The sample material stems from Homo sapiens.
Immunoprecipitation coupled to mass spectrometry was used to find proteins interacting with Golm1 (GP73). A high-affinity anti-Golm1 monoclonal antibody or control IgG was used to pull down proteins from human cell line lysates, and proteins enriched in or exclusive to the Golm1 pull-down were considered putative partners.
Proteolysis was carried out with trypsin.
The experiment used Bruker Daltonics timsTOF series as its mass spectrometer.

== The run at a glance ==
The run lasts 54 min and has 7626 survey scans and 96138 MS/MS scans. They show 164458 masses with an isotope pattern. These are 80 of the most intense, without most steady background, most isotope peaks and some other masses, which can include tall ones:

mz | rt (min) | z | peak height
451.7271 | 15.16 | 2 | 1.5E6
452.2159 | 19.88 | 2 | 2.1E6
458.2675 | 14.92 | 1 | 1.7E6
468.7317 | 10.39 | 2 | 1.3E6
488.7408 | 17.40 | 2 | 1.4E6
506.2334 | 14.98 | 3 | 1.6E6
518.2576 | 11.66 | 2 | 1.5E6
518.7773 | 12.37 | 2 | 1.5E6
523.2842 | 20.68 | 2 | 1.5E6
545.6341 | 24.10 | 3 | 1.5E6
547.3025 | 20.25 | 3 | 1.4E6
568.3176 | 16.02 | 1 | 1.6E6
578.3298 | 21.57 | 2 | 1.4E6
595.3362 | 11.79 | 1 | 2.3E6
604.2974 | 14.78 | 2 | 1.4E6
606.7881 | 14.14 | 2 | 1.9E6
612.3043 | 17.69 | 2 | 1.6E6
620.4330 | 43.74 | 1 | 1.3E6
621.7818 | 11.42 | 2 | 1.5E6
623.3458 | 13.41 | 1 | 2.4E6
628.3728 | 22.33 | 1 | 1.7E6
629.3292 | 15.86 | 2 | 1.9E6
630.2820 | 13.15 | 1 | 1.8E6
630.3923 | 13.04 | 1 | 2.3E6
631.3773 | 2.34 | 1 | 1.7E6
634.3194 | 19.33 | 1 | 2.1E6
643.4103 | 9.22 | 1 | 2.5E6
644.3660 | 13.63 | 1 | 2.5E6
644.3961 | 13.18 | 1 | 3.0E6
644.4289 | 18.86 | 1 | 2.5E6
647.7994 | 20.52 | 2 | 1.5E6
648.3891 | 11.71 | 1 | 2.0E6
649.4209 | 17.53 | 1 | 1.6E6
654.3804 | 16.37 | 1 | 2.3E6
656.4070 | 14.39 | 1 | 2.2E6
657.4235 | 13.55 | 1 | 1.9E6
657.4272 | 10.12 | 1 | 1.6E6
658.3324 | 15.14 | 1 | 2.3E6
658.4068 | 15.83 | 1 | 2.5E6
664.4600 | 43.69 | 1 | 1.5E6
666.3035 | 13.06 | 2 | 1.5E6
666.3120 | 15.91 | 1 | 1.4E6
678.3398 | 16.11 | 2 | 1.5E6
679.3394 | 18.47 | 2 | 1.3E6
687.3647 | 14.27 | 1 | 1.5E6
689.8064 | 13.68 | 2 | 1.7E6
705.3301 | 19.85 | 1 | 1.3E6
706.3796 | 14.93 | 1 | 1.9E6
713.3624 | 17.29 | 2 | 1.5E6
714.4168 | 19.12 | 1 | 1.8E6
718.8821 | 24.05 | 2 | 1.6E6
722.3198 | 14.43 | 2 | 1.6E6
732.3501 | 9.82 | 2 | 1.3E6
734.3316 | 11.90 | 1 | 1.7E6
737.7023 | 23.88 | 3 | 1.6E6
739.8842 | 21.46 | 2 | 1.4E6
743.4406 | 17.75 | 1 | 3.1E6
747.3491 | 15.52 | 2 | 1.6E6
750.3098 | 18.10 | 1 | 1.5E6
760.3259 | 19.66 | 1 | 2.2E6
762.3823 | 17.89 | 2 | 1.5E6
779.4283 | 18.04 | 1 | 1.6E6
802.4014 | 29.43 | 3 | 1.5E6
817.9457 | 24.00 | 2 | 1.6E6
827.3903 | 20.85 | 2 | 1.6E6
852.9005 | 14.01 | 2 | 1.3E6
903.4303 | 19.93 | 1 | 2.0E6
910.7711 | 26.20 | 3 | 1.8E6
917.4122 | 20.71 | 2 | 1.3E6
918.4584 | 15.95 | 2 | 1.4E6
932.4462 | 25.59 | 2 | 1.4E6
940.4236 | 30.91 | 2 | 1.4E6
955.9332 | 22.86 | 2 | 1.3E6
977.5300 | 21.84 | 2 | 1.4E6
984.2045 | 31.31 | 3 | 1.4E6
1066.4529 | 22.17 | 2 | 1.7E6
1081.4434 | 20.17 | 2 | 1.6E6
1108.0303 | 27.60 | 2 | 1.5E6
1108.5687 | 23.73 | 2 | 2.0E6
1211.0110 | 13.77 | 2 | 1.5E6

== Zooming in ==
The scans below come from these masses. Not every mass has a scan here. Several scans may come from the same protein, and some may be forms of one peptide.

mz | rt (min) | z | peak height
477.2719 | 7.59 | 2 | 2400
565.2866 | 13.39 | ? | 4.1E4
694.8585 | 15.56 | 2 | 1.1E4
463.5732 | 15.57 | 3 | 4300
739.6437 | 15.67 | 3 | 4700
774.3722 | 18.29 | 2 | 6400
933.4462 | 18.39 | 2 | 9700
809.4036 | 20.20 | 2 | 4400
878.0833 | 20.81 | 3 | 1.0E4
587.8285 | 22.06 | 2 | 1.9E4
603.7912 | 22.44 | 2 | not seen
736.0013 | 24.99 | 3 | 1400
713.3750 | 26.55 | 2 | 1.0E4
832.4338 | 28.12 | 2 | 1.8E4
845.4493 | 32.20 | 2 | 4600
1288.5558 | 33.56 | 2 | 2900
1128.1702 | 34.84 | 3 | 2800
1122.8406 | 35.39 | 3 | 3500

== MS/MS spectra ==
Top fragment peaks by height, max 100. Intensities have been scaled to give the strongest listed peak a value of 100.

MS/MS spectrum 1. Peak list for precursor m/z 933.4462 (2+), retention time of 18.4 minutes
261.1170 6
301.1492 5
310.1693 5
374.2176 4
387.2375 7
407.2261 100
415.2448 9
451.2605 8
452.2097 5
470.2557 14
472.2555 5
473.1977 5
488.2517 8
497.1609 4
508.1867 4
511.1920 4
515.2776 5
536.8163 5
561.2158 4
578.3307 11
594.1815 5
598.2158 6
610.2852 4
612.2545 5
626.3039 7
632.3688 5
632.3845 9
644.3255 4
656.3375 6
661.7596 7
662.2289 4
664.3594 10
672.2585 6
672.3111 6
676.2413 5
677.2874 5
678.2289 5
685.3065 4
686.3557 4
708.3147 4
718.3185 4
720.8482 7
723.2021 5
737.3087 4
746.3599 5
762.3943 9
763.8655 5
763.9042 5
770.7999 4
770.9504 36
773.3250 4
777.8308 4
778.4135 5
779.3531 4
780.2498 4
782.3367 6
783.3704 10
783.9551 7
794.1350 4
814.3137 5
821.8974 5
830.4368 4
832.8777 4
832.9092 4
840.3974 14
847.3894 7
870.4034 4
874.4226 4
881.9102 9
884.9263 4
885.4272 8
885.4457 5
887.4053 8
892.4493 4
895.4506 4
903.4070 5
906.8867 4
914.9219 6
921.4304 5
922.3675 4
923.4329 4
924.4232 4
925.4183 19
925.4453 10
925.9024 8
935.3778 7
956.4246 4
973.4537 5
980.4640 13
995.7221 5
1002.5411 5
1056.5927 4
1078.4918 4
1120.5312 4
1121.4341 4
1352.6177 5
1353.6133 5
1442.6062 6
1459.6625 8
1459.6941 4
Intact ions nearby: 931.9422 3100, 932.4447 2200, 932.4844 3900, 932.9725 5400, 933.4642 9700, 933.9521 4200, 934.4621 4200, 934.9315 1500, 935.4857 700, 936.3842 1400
Peptide candidates:
  SVNLTEQNSN(deam)NSAVPYK, 50%
  SVNLTEQN(deam)SNNSAVPYK, 25%
  SVNLTEQ(deam)NSNNSAVPYK, 10%
  SVNLTEQNSNN(deam)SAVPYK, 10%
The peaks do not settle the modification site.
From: Supervillin (SVIL, O95425)
Peak labels, assuming the first: 301.15 -> b3; 407.23 -> y3; 473.20 -> int TEQN; 515.28 -> b5; 626.30 -> b6-H2O; 644.33 -> b6; 664.36 -> y6; 718.32 -> y13-NH3²⁺; 778.41 -> y7; 783.37 -> y14²⁺; 840.40 -> y15²⁺; 956.42 -> b9-NH3; 973.45 -> b9; 980.46 -> y9; 1459.66 -> b14

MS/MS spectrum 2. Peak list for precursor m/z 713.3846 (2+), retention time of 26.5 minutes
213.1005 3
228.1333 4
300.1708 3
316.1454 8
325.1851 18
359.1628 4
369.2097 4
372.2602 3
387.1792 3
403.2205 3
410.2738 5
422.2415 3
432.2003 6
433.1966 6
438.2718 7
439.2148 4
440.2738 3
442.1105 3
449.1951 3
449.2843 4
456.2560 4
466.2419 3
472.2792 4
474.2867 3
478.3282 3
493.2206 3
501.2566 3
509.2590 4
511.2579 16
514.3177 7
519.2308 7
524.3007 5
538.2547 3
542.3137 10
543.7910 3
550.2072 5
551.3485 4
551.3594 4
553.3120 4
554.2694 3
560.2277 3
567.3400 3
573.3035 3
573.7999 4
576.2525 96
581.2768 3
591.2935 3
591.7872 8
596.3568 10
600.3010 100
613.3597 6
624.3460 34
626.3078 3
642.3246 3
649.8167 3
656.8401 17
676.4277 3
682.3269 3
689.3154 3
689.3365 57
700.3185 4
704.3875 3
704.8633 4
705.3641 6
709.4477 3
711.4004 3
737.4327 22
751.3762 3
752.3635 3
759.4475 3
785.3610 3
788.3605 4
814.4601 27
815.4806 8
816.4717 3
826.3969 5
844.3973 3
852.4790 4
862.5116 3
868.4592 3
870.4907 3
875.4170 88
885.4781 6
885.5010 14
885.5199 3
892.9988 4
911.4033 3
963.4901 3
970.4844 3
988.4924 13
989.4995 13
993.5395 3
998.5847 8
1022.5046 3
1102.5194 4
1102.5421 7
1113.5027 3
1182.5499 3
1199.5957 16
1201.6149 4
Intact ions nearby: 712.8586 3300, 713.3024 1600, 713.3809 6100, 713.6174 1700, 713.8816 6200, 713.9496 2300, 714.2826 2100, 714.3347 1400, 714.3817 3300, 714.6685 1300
Peptide candidates:
  ILPNIWLGSC(cam)PR, 99%
From: Laforin (EPM2A, O95278)
Peak labels: 228.13 -> int NI; 300.17 -> int IW; 325.19 -> int LPN; 410.27 -> a4; 432.20 -> y3; 438.27 -> b4; 519.23 -> y4; 576.25 -> y5; 591.29 -> y10-H2O²⁺; 591.79 -> y10-NH3²⁺; 600.30 -> y10²⁺; 624.35 -> int PNIWL; 656.84 -> y11²⁺; 689.34 -> y6; 737.43 -> b6; 875.42 -> y7; 970.48 -> y8-H2O; 988.49 -> y8; 989.50 -> y8 M+1; 1102.54 -> y9; 1199.60 -> y10

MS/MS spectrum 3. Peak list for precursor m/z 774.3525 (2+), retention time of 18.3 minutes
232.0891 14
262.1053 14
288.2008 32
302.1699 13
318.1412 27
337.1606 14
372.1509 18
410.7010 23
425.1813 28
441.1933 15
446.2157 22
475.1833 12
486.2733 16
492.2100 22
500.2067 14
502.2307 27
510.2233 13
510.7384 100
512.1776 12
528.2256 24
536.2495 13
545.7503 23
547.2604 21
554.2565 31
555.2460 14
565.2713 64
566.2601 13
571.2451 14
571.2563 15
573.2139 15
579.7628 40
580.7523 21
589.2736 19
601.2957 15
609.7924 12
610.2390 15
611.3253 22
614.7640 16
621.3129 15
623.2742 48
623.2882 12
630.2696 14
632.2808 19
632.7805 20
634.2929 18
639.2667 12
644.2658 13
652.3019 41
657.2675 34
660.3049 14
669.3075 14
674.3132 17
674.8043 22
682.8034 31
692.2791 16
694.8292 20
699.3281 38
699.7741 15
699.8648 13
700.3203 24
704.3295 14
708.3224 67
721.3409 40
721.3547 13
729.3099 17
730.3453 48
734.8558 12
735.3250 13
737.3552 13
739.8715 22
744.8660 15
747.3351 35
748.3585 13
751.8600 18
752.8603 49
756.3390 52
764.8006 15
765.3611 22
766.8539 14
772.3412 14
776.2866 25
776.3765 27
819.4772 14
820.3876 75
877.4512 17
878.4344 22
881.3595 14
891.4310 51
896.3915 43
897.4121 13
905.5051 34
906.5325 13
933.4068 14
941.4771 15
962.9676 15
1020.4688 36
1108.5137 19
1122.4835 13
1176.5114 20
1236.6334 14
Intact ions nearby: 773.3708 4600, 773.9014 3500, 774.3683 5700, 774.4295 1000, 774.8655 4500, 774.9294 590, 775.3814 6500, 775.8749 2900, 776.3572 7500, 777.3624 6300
Peptide candidates:
  QAHDLSPAAESSSTF, 99%
From: Supervillin (SVIL, O95425)
Peak labels: 337.16 -> b3; 410.70 -> b8²⁺; 441.19 -> y4; 446.22 -> b9²⁺; 502.23 -> b10-NH3²⁺; 510.22 -> y5-H2O; 510.74 -> b10²⁺; 528.23 -> y5; 545.75 -> b11-NH3²⁺; 547.26 -> b5-H2O; 554.26 -> b11²⁺; 565.27 -> b5; 632.28 -> b13-H2O²⁺; 632.78 -> b13-NH3²⁺; 634.29 -> b6-H2O; 639.27 -> y6-H2O; 652.30 -> b6; 657.27 -> y6; 674.80 -> y13²⁺; 682.80 -> b14-H2O²⁺; 765.36 -> prec-H2O²⁺; 820.39 -> b8; 891.43 -> b9; 896.39 -> y9; 1020.47 -> b10; 1176.51 -> b12-H2O

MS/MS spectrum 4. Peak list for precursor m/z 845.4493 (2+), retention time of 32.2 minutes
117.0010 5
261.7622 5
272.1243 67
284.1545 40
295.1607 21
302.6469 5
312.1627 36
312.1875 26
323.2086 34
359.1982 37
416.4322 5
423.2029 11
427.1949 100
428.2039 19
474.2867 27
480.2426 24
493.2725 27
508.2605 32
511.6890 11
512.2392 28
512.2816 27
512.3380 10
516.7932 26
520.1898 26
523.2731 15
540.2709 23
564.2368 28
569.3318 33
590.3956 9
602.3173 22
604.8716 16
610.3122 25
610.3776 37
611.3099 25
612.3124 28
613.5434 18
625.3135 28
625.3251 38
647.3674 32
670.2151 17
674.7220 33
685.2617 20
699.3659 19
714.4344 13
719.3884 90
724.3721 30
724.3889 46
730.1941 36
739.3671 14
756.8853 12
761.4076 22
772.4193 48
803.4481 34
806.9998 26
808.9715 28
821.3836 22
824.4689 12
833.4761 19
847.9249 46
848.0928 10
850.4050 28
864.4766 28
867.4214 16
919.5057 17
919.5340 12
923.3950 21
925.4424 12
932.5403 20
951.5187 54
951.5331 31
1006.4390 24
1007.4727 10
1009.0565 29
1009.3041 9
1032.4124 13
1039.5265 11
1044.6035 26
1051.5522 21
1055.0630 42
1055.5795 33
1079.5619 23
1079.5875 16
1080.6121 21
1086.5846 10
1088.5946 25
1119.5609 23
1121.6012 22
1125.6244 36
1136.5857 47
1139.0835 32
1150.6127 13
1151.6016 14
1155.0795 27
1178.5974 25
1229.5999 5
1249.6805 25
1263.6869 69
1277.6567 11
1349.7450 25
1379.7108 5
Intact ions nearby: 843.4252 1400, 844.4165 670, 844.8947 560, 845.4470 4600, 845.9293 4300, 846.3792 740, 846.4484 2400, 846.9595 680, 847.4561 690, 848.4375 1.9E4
Peptide candidates:
  (+26)-VWDLAQQVVLSSYR, 85%
From: Methylosome protein WDR77 (WDR77, Q9BQA1)
Peak labels: 312.16 -> b2; 427.19 -> b3; 512.24 -> y4; 512.28 -> a4; 540.27 -> b4; 611.31 -> b5; 625.33 -> y5; 724.39 -> y6; 739.37 -> b6; 850.41 -> b7-NH3; 867.42 -> b7; 951.52 -> y8; 1079.59 -> y9; 1150.61 -> y10; 1263.69 -> y11

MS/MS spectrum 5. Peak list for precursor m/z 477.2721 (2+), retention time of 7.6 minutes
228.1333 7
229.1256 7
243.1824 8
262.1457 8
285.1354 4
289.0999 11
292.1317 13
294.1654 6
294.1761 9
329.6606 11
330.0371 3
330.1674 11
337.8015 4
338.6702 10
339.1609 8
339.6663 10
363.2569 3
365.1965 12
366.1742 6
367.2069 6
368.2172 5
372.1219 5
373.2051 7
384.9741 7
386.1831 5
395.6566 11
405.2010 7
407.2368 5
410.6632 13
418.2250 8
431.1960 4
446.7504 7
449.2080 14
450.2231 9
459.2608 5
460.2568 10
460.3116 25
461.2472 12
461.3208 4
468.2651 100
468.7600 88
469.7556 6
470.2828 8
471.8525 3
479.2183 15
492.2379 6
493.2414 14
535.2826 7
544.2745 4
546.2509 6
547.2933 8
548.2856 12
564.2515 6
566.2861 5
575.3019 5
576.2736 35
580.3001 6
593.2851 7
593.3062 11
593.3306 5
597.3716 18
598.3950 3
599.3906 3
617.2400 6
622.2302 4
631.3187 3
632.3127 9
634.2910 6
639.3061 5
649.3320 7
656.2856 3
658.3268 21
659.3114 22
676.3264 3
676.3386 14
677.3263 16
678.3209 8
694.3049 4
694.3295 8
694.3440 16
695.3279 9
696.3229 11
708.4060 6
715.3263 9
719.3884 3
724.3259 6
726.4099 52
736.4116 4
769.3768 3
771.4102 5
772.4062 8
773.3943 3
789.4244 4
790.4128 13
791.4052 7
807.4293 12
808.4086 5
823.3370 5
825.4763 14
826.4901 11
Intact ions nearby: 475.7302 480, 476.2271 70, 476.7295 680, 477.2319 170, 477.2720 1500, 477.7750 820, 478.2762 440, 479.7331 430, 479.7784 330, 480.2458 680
Peptide candidates:
  QVEHVTIK, 99%
From: Laforin (EPM2A, O95278)
Peak labels: 228.13 -> b2; 338.67 -> b6-H2O²⁺; 339.16 -> b3-H2O; 366.17 -> int VEH; 460.31 -> y4; 468.27 -> prec-H2O²⁺; 468.76 -> prec-NH3²⁺; 575.30 -> b5-H2O; 576.27 -> b5-NH3; 593.31 -> b5; 597.37 -> y5; 676.34 -> b6-H2O; 677.33 -> b6-NH3; 694.34 -> b6; 708.41 -> y6-H2O; 726.41 -> y6; 789.42 -> b7-H2O; 790.41 -> b7-NH3; 807.43 -> b7; 825.48 -> y7

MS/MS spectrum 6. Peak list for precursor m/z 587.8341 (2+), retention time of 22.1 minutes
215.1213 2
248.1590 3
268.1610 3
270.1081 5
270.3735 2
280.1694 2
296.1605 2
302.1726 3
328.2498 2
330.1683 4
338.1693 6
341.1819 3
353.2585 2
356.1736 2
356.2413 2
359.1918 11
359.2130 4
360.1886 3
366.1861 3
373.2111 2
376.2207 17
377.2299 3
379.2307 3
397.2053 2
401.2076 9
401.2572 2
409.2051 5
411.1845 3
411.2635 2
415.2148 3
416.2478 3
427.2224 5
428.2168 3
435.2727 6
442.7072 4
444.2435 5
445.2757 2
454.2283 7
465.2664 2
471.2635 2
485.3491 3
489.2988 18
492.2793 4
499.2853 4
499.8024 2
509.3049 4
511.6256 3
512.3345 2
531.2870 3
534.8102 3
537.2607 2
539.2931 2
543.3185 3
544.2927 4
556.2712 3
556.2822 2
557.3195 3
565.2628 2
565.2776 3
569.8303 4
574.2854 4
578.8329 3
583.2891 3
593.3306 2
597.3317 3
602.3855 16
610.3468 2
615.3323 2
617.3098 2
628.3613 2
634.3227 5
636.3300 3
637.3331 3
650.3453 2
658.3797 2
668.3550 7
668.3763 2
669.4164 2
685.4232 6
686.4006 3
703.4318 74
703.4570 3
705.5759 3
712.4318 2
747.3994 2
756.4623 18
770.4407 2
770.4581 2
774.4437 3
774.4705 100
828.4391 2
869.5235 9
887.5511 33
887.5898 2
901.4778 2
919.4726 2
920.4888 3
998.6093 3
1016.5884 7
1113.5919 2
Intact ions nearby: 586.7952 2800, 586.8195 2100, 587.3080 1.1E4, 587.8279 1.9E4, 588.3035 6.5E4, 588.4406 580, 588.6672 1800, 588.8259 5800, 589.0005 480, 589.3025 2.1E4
Peptide candidates:
  ASELATLIQTK, 99%
From: Supervillin (SVIL, O95425)
Peak labels: 248.16 -> y2; 270.11 -> b3-H2O; 359.19 -> y3-NH3; 376.22 -> y3; 379.23 -> y7-NH3²⁺; 401.21 -> b4; 415.21 -> int ELAT; 435.27 -> y8-H2O²⁺; 454.23 -> b5-H2O; 489.30 -> y4; 499.80 -> y9-H2O²⁺; 543.32 -> y10-H2O²⁺; 578.83 -> prec-H2O²⁺; 602.39 -> y5; 668.36 -> b7-H2O; 685.42 -> y6-H2O; 686.40 -> y6-NH3; 703.43 -> y6; 756.46 -> y7-H2O; 774.47 -> y7; 887.55 -> y8; 1016.59 -> y9

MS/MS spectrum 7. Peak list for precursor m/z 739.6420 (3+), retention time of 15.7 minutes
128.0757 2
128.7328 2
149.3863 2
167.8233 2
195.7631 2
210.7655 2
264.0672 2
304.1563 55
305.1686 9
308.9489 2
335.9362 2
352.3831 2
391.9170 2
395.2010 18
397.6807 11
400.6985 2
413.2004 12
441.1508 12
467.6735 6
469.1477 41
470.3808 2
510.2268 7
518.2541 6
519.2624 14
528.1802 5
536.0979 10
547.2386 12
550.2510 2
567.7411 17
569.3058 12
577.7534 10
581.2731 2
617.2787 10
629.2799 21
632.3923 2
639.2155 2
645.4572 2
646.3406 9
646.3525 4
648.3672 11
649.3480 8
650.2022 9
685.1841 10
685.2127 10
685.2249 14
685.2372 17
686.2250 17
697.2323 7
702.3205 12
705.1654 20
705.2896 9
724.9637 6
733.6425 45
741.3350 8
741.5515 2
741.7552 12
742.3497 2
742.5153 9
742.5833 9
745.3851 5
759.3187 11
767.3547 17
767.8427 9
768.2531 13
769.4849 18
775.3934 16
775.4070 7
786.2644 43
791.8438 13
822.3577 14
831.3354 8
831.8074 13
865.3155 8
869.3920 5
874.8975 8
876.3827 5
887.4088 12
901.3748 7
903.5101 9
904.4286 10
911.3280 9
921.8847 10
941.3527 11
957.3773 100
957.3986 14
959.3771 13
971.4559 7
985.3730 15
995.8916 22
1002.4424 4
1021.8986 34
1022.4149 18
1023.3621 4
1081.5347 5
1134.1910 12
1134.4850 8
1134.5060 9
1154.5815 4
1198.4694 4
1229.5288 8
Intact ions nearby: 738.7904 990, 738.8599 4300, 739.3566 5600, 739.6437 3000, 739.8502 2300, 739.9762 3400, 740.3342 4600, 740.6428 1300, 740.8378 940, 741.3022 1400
Peptide candidates:
  C(pyrocam)TSHSETPTVDDEEKVDER, 70%
From: Supervillin (SVIL, O95425), if the peptide is right
Peak labels: 304.16 -> y2; 413.20 -> int PTVD; 441.15 -> a4; 469.15 -> b4; 510.23 -> y8²⁺; 518.25 -> y4; 567.74 -> y9²⁺; 617.28 -> y10²⁺; 629.28 -> y16³⁺; 646.35 -> y5; 685.22 -> b6; 733.64 -> prec-H2O³⁺; 768.25 -> b7-H2O; 775.39 -> y6; 786.26 -> b7; 822.36 -> y14-H2O²⁺; 865.32 -> b8-H2O; 874.90 -> y15²⁺; 887.41 -> y7-NH3; 904.43 -> y7; 957.40 -> b17²⁺; 1002.44 -> y8-NH3; 1021.90 -> b18²⁺; 1134.49 -> y9; 1198.47 -> b11

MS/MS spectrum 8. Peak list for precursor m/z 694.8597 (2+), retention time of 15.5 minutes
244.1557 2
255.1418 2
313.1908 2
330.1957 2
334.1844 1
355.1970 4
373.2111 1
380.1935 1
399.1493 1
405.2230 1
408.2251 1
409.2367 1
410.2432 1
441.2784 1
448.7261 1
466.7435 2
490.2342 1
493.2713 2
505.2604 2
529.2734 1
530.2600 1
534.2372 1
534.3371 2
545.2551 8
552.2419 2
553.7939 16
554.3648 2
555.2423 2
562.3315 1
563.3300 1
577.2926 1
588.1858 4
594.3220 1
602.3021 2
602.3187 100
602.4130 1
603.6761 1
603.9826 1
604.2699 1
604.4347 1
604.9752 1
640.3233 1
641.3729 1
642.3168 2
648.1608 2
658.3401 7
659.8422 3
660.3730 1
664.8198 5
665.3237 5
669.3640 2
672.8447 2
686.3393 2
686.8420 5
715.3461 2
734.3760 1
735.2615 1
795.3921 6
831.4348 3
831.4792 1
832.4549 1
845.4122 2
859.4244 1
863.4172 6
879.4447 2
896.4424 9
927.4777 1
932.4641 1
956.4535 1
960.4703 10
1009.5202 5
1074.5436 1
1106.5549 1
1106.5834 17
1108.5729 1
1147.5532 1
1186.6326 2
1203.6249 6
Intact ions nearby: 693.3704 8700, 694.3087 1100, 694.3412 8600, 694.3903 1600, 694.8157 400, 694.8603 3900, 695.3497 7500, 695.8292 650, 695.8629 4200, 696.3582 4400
Peptide candidates:
  ANPPITHLGDEPK, 99%
From: Supervillin (SVIL, O95425)
Peak labels: 255.14 -> a3; 355.20 -> y3-H2O; 373.21 -> y3; 380.19 -> b4; 399.15 -> int GDEP; 448.73 -> y8²⁺; 493.27 -> b5; 505.26 -> y9²⁺; 545.26 -> y5; 553.79 -> y10²⁺; 562.33 -> int PITHL; 577.29 -> b6-NH3; 594.32 -> b6; 602.32 -> y11²⁺; 640.32 -> y6-H2O; 658.34 -> y6; 686.34 -> prec-NH3²⁺; 795.39 -> y7; 896.44 -> y8; 1009.52 -> y9; 1106.58 -> y10; 1186.63 -> y11-NH3; 1203.62 -> y11

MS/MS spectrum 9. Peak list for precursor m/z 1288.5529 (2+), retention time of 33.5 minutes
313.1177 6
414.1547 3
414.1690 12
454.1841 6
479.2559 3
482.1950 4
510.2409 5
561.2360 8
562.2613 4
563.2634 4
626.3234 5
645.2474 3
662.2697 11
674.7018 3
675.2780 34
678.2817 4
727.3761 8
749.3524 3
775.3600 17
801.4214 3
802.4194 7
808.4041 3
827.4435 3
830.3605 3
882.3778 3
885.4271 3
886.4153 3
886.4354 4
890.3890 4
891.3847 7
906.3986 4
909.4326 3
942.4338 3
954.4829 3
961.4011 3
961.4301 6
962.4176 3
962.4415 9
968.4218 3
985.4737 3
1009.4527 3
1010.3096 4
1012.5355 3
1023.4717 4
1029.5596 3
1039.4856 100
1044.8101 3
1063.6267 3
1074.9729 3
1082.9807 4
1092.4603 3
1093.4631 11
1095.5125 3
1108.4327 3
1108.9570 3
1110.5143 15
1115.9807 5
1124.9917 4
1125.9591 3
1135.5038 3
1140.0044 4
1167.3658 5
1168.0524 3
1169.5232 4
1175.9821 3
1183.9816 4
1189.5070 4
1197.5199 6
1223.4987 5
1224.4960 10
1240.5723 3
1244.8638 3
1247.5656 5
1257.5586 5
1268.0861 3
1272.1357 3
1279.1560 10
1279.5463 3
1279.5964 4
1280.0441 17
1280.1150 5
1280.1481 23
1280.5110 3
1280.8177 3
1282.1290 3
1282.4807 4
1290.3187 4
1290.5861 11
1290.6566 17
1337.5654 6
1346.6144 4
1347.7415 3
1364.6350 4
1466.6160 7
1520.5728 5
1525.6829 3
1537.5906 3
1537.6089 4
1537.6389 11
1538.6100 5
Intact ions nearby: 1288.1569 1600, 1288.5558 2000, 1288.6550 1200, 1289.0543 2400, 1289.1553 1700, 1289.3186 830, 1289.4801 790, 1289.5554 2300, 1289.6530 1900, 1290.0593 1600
Peptide candidates:
  NPTDAYLDAMMNEAPGPINFTM(ox)F, 99%
From: Myosin regulatory light chain 12B (MYL12B, O14950)
Peak labels: 313.12 -> y2; 414.17 -> y3; 479.26 -> int PGPIN; 482.20 -> b5-NH3; 561.24 -> y4; 626.32 -> int PGPINF; 645.25 -> b6-NH3; 662.27 -> b6; 675.28 -> y5; 775.36 -> b7; 885.43 -> y7; 890.39 -> b8; 942.43 -> y8; 961.43 -> b9; 1039.49 -> y9; 1092.46 -> b10; 1110.51 -> y10; 1223.50 -> b11; 1279.55 -> prec-H2O²⁺; 1280.04 -> prec-NH3²⁺; 1337.57 -> b12; 1466.62 -> b13; 1537.64 -> b14

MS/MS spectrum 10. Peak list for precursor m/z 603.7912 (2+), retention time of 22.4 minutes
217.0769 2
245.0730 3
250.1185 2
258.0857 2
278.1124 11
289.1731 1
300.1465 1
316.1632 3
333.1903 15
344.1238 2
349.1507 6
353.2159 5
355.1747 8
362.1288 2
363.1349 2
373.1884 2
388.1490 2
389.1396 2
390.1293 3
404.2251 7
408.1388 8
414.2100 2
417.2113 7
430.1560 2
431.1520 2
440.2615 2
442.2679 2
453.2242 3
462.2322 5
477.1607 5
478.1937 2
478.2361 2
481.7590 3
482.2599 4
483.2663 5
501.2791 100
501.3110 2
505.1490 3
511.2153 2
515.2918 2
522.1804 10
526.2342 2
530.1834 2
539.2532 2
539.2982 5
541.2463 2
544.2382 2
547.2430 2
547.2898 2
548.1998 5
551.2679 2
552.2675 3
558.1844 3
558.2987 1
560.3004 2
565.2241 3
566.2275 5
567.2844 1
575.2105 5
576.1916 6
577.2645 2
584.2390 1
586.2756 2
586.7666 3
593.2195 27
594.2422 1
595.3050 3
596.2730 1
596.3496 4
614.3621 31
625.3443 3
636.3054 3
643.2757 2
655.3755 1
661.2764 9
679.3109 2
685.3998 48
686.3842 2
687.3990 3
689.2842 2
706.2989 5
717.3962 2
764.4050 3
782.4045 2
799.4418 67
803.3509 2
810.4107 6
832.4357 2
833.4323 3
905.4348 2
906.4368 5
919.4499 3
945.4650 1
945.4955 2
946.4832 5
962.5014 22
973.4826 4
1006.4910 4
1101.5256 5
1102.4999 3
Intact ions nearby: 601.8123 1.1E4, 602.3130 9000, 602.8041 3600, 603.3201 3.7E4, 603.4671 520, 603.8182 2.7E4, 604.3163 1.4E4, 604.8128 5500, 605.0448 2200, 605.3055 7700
Peptide candidates:
  DEYNALPAWK, 99%
From: Supervillin (SVIL, O95425)
Peak labels: 217.08 -> a2; 245.07 -> b2; 250.12 -> int YN-CO; 278.11 -> int YN; 316.16 -> y2-NH3; 333.19 -> y2; 349.15 -> int YNA; 353.22 -> int ALPA; 355.17 -> int PAW; 390.13 -> b3-H2O; 404.23 -> y3; 408.14 -> b3; 462.23 -> int YNAL; 478.19 -> int EYNA; 481.76 -> y8²⁺; 483.27 -> y4-H2O; 501.28 -> y4; 505.15 -> b4-NH3; 522.18 -> b4; 565.22 -> a5; 575.21 -> b5-H2O; 576.19 -> b5-NH3; 593.22 -> b5; 614.36 -> y5; 685.40 -> y6; 706.30 -> b6; 782.40 -> y7-NH3; 799.44 -> y7; 803.35 -> b7; 945.47 -> y8-NH3; 962.50 -> y8

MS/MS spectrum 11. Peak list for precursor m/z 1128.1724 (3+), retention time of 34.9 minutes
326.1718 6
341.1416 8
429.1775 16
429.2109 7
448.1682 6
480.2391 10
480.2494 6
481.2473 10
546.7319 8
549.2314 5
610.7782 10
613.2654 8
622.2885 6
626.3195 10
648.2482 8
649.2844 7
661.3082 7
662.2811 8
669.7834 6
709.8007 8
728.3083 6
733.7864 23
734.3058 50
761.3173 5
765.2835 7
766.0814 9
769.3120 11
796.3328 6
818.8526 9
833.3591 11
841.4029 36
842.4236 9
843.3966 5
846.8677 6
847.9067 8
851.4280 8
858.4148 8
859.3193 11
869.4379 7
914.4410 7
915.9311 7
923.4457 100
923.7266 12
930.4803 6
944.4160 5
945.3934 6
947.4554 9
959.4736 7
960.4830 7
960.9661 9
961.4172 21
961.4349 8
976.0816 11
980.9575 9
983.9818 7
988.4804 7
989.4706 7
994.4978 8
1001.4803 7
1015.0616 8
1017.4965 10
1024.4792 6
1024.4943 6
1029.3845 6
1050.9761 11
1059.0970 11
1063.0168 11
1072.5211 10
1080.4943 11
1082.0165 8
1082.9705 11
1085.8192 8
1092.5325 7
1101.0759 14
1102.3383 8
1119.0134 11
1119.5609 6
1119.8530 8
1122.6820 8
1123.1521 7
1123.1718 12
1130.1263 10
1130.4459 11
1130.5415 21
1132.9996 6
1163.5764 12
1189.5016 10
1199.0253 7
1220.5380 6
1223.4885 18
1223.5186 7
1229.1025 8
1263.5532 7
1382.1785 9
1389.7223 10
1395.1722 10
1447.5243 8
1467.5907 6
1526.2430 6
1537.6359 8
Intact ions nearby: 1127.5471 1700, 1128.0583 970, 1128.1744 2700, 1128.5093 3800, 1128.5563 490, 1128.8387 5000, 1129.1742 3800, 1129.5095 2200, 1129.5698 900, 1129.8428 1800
Compared with scan 9, the neutral mass is about 806.40 Da heavier. Recurring here: scan 9's b6, b9, b11 and b14.
Peptide candidates:
  NPTDAYLDAMMNEAPGPINFTMFLTM(ox)FGEK, 90%
From: Myosin regulatory light chain 12B (MYL12B, O14950)
Peak labels: 448.17 -> int AMMN; 480.25 -> y4; 610.78 -> y10²⁺; 662.28 -> b6; 841.40 -> y7; 914.44 -> y16-H2O²⁺; 923.45 -> y16²⁺; 944.42 -> b9-NH3; 961.43 -> b9; 988.48 -> y8; 1080.49 -> y19²⁺; 1223.52 -> b11; 1537.64 -> b14

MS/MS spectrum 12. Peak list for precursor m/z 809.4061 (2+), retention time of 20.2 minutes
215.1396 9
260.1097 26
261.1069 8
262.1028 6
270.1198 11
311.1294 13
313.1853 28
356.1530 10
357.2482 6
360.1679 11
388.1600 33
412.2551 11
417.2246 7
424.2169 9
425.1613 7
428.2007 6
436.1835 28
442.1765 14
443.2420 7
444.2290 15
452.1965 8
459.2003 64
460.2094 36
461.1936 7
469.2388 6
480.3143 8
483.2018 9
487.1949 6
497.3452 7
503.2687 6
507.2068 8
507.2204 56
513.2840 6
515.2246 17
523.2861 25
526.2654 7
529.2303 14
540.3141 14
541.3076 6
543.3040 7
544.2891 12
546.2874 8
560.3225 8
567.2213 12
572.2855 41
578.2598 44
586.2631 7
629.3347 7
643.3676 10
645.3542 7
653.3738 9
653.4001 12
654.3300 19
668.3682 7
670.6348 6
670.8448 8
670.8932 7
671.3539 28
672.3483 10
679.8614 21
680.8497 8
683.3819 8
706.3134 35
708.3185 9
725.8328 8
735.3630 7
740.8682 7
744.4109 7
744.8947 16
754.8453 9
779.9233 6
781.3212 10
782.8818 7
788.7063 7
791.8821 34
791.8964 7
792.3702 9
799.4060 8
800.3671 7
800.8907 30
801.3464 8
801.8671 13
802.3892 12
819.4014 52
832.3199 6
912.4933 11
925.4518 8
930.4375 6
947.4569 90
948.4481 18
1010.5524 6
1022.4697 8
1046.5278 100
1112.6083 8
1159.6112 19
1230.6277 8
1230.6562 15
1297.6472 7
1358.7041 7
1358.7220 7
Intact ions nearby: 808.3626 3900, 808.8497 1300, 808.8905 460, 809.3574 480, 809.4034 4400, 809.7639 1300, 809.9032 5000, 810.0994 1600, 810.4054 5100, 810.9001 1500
Peptide candidates:
  MQQALVQLQAAC(cam)EK, 99%
From: Angiomotin (AMOT, Q4VCS5)
Peak labels: 260.11 -> b2; 313.19 -> int QAL; 360.17 -> a3; 388.16 -> b3; 412.26 -> int QALV; 436.18 -> y3; 442.18 -> b4-NH3; 459.20 -> b4; 507.22 -> y4; 544.29 -> a5; 572.29 -> b5; 578.26 -> y5; 654.33 -> b6-NH3; 670.84 -> y12-H2O²⁺; 671.35 -> b6; 679.86 -> y12²⁺; 706.31 -> y6; 735.36 -> y13-NH3²⁺; 799.41 -> b7; 800.89 -> prec-NH3²⁺; 819.40 -> y7; 912.49 -> b8; 930.44 -> y8-NH3; 947.46 -> y8; 1046.53 -> y9; 1159.61 -> y10; 1230.66 -> y11; 1358.70 -> y12

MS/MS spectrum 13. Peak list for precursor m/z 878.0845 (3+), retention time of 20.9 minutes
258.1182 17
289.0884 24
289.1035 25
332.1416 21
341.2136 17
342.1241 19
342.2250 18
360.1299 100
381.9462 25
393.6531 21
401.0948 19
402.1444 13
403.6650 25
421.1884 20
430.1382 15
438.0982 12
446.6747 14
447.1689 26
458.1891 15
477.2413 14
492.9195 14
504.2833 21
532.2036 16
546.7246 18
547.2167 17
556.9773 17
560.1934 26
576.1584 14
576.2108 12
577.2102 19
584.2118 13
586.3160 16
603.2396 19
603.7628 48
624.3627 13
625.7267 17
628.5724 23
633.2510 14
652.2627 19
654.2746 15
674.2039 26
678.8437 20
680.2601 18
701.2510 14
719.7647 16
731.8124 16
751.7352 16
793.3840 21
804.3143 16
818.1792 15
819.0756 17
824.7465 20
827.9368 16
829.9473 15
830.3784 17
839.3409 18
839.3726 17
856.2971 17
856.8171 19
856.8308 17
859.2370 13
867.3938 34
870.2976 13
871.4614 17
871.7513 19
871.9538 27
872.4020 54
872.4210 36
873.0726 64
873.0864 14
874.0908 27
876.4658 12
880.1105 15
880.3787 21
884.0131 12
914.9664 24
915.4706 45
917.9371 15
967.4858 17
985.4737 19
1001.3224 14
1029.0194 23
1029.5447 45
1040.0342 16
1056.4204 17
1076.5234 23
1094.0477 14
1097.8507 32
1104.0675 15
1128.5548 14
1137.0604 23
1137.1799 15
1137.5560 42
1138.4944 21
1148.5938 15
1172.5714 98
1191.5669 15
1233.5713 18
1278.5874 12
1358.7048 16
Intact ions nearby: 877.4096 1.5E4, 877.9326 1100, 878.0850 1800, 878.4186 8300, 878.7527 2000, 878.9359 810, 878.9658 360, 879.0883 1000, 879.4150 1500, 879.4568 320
Peptide candidates: none found

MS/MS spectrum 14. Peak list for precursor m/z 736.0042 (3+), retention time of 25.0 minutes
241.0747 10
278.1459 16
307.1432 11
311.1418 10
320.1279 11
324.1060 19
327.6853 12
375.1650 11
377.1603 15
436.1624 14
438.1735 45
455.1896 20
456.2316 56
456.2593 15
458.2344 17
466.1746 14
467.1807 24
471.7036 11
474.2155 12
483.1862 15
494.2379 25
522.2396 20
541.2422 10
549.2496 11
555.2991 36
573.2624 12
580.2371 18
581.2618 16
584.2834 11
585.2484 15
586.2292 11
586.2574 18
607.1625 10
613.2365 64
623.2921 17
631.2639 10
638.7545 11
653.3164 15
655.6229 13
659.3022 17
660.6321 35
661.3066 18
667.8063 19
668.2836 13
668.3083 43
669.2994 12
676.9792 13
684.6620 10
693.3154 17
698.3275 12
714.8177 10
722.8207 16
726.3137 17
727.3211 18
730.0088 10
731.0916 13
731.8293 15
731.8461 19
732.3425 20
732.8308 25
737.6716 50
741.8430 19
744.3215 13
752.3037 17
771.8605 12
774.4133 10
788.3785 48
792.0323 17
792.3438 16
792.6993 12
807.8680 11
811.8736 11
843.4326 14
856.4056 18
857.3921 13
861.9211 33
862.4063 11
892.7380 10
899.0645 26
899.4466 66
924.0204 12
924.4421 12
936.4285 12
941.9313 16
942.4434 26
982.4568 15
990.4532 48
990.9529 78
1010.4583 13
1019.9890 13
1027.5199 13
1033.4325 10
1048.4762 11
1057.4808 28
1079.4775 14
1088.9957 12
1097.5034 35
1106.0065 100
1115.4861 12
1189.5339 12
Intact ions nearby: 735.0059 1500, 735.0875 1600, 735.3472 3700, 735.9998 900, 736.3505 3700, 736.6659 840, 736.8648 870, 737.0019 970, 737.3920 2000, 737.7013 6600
Peptide candidates:
  EPPC(cam)FLQC(cam)FQGGMVVHSGR, 99%
From: Supervillin (SVIL, O95425)
Peak labels: 327.69 -> y6²⁺; 436.16 -> int QC(cam)F; 456.23 -> y4; 466.17 -> b4-H2O; 549.25 -> int C(cam)FLQ; 555.30 -> y5; 613.24 -> b5-H2O; 631.26 -> b5; 659.30 -> y12-NH3²⁺; 667.81 -> y12²⁺; 722.82 -> y13-H2O²⁺; 726.31 -> b6-H2O; 730.01 -> prec-H2O³⁺; 731.83 -> y13²⁺; 788.38 -> y14²⁺; 861.92 -> y15²⁺; 899.45 -> y9; 941.93 -> y16²⁺; 990.45 -> y17²⁺; 990.95 -> y17²⁺ M+1; 1027.52 -> y10

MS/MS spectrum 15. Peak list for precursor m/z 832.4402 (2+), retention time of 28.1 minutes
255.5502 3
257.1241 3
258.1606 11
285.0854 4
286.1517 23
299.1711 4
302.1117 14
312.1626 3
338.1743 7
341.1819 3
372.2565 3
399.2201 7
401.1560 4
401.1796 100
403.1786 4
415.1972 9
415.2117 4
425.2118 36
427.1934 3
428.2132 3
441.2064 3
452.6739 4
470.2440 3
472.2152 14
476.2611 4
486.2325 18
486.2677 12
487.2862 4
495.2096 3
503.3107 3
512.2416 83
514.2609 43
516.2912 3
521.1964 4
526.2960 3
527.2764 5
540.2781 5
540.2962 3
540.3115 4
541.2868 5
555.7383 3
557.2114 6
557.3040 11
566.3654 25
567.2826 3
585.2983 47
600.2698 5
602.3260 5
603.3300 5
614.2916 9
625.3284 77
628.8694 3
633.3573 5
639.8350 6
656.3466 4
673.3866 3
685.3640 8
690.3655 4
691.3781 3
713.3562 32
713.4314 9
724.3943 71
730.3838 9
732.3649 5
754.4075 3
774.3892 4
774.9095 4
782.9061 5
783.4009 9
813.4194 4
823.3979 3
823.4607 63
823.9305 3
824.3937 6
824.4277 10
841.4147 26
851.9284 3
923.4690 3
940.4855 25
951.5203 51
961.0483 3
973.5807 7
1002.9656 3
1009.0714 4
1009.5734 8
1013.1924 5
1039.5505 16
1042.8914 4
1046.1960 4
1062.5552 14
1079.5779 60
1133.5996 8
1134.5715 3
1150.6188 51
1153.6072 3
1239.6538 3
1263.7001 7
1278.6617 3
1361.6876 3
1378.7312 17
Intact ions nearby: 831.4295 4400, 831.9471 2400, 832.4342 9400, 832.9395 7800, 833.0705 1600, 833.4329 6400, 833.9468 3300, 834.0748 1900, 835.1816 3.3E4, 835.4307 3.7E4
Compared with scan 4, the neutral mass is about 26.02 Da lighter. The peaks in common include that scan's y4, y5, y6, y8, y9, y10 and y11. Shifted by that mass: that scan's b2 to 286.15, b3 to 401.18, b4 to 514.26, b5 to 585.30, b6 to 713.36.
Peptide candidates:
  VWDLAQQVVLSSYR, 99%
From: Methylosome protein WDR77 (WDR77, Q9BQA1)
Peak labels: 257.12 -> int QQ; 258.16 -> a2; 286.15 -> b2; 302.11 -> int WD; 401.18 -> b3; 415.20 -> int WDL; 425.21 -> y3; 428.21 -> int DLAQ; 476.26 -> y8²⁺; 486.23 -> int WDLA; 486.27 -> a4; 495.21 -> y4-NH3; 512.24 -> y4; 514.26 -> b4; 540.30 -> y9²⁺; 557.30 -> a5; 567.28 -> b5-H2O; 585.30 -> b5; 625.33 -> y5; 685.36 -> a6; 713.36 -> b6; 724.39 -> y6; 774.39 -> y13-NH3²⁺; 782.91 -> y13²⁺; 783.40 -> y13²⁺ M+1; 813.42 -> a7; 823.40 -> b7-H2O; 823.46 -> y7; 823.93 -> prec-NH3²⁺; 824.39 -> b7-NH3; 841.41 -> b7; 940.49 -> b8; 951.52 -> y8; 1039.55 -> b9; 1062.56 -> y9-NH3; 1079.58 -> y9; 1133.60 -> y10-NH3; 1150.62 -> y10; 1239.65 -> b11; 1263.70 -> y11; 1361.69 -> y12-NH3; 1378.73 -> y12

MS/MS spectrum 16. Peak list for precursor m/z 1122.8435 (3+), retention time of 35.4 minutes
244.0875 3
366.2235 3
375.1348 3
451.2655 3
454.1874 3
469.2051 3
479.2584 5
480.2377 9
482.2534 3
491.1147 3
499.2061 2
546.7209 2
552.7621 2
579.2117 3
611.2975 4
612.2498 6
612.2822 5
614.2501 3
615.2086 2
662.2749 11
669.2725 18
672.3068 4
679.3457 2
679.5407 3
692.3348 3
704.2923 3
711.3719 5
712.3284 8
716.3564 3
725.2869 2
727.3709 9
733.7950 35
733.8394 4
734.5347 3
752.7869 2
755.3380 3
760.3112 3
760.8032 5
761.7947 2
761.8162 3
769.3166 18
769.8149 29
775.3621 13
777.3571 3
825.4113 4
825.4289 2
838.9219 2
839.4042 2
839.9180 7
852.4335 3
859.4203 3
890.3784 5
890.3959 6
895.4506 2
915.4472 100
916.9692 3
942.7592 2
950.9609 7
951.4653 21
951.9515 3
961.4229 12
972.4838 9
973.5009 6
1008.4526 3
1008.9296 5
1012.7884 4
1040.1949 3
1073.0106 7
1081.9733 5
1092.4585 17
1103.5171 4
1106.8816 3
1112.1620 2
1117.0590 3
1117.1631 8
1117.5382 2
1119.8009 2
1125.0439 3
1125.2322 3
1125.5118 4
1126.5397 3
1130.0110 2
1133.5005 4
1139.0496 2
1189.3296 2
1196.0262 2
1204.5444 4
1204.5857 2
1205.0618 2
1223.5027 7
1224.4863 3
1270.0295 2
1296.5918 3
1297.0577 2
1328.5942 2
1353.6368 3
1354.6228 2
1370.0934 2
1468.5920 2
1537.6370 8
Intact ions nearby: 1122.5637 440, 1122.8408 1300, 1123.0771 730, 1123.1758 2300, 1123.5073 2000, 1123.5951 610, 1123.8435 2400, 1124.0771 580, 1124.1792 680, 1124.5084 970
Against scan 11, this peptide measures about 15.99 Da lighter. Shared peaks include that scan's b6, b9, b11, b14 and y4. Moved by the same mass, divided by the ion's charge: scan 11's y7 to 825.41, y8 to 972.48, y16²⁺ to 915.45.
Peptide candidates:
  NPTDAYLDAMMNEAPGPINFTMFLTMFGEK, 85%
  PNTDAYLDAMMNEAPGPINFTMFLTMFGEK, 15%
These differ by one swap of neighbours.
From: Myosin regulatory light chain 12B (MYL12B, O14950)
Peak labels, assuming the first: 375.13 -> int MNE; 479.26 -> int PGPIN; 480.24 -> y4; 499.21 -> b5; 611.30 -> y5; 662.27 -> b6; 712.33 -> y6; 775.36 -> b7; 825.41 -> y7; 890.40 -> b8; 915.45 -> y16²⁺; 950.96 -> y17²⁺; 961.42 -> b9; 972.48 -> y8; 1092.46 -> b10; 1103.52 -> y9; 1117.16 -> prec-NH3³⁺; 1204.59 -> y10; 1223.50 -> b11; 1296.59 -> y23²⁺; 1537.64 -> b14

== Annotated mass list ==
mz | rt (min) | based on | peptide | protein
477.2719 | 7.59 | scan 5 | QVEHVTIK | EPM2A
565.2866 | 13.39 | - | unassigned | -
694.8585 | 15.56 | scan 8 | ANPPITHLGDEPK | SVIL
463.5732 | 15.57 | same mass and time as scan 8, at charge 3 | ANPPITHLGDEPK | SVIL
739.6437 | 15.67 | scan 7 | C(pyrocam)TSHSETPTVDDEEKVDER (uncertain) | SVIL, if the peptide is right
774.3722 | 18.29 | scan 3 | QAHDLSPAAESSSTF | SVIL
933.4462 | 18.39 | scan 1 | SVNLTEQNSN(deam)NSAVPYK (site uncertain) | SVIL
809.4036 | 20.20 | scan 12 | MQQALVQLQAAC(cam)EK | AMOT
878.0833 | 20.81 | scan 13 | unassigned | -
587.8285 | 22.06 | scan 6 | ASELATLIQTK | SVIL
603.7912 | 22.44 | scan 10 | DEYNALPAWK | SVIL
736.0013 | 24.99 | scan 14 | EPPC(cam)FLQC(cam)FQGGMVVHSGR | SVIL
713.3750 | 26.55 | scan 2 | ILPNIWLGSC(cam)PR | EPM2A
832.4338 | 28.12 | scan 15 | VWDLAQQVVLSSYR | WDR77
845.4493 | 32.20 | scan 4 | (+26)-VWDLAQQVVLSSYR | WDR77
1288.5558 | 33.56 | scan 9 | NPTDAYLDAMMNEAPGPINFTM(ox)F | MYL12B
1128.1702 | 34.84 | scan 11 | NPTDAYLDAMMNEAPGPINFTMFLTM(ox)FGEK | MYL12B
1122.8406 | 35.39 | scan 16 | NPTDAYLDAMMNEAPGPINFTMFLTMFGEK | MYL12B

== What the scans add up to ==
- Scans 1, 3, 6, 8, 10 and 14: 6 peptides of Supervillin (SVIL, O95425). These scans cover residues 216-230, 1004-1016, 1425-1441, 1496-1506, 1851-1869 and 2194-2203 of its 2214 residues. Scan 7 may belong here too.
- Scans 2 and 5: 2 peptides of Laforin (EPM2A, O95278). These scans cover residues 160-179 of its 331 residues.
- Scans 9, 11 and 16: 2 peptides of Myosin regulatory light chain 12B (MYL12B, O14950). These scans cover residues 64-93 of its 172 residues.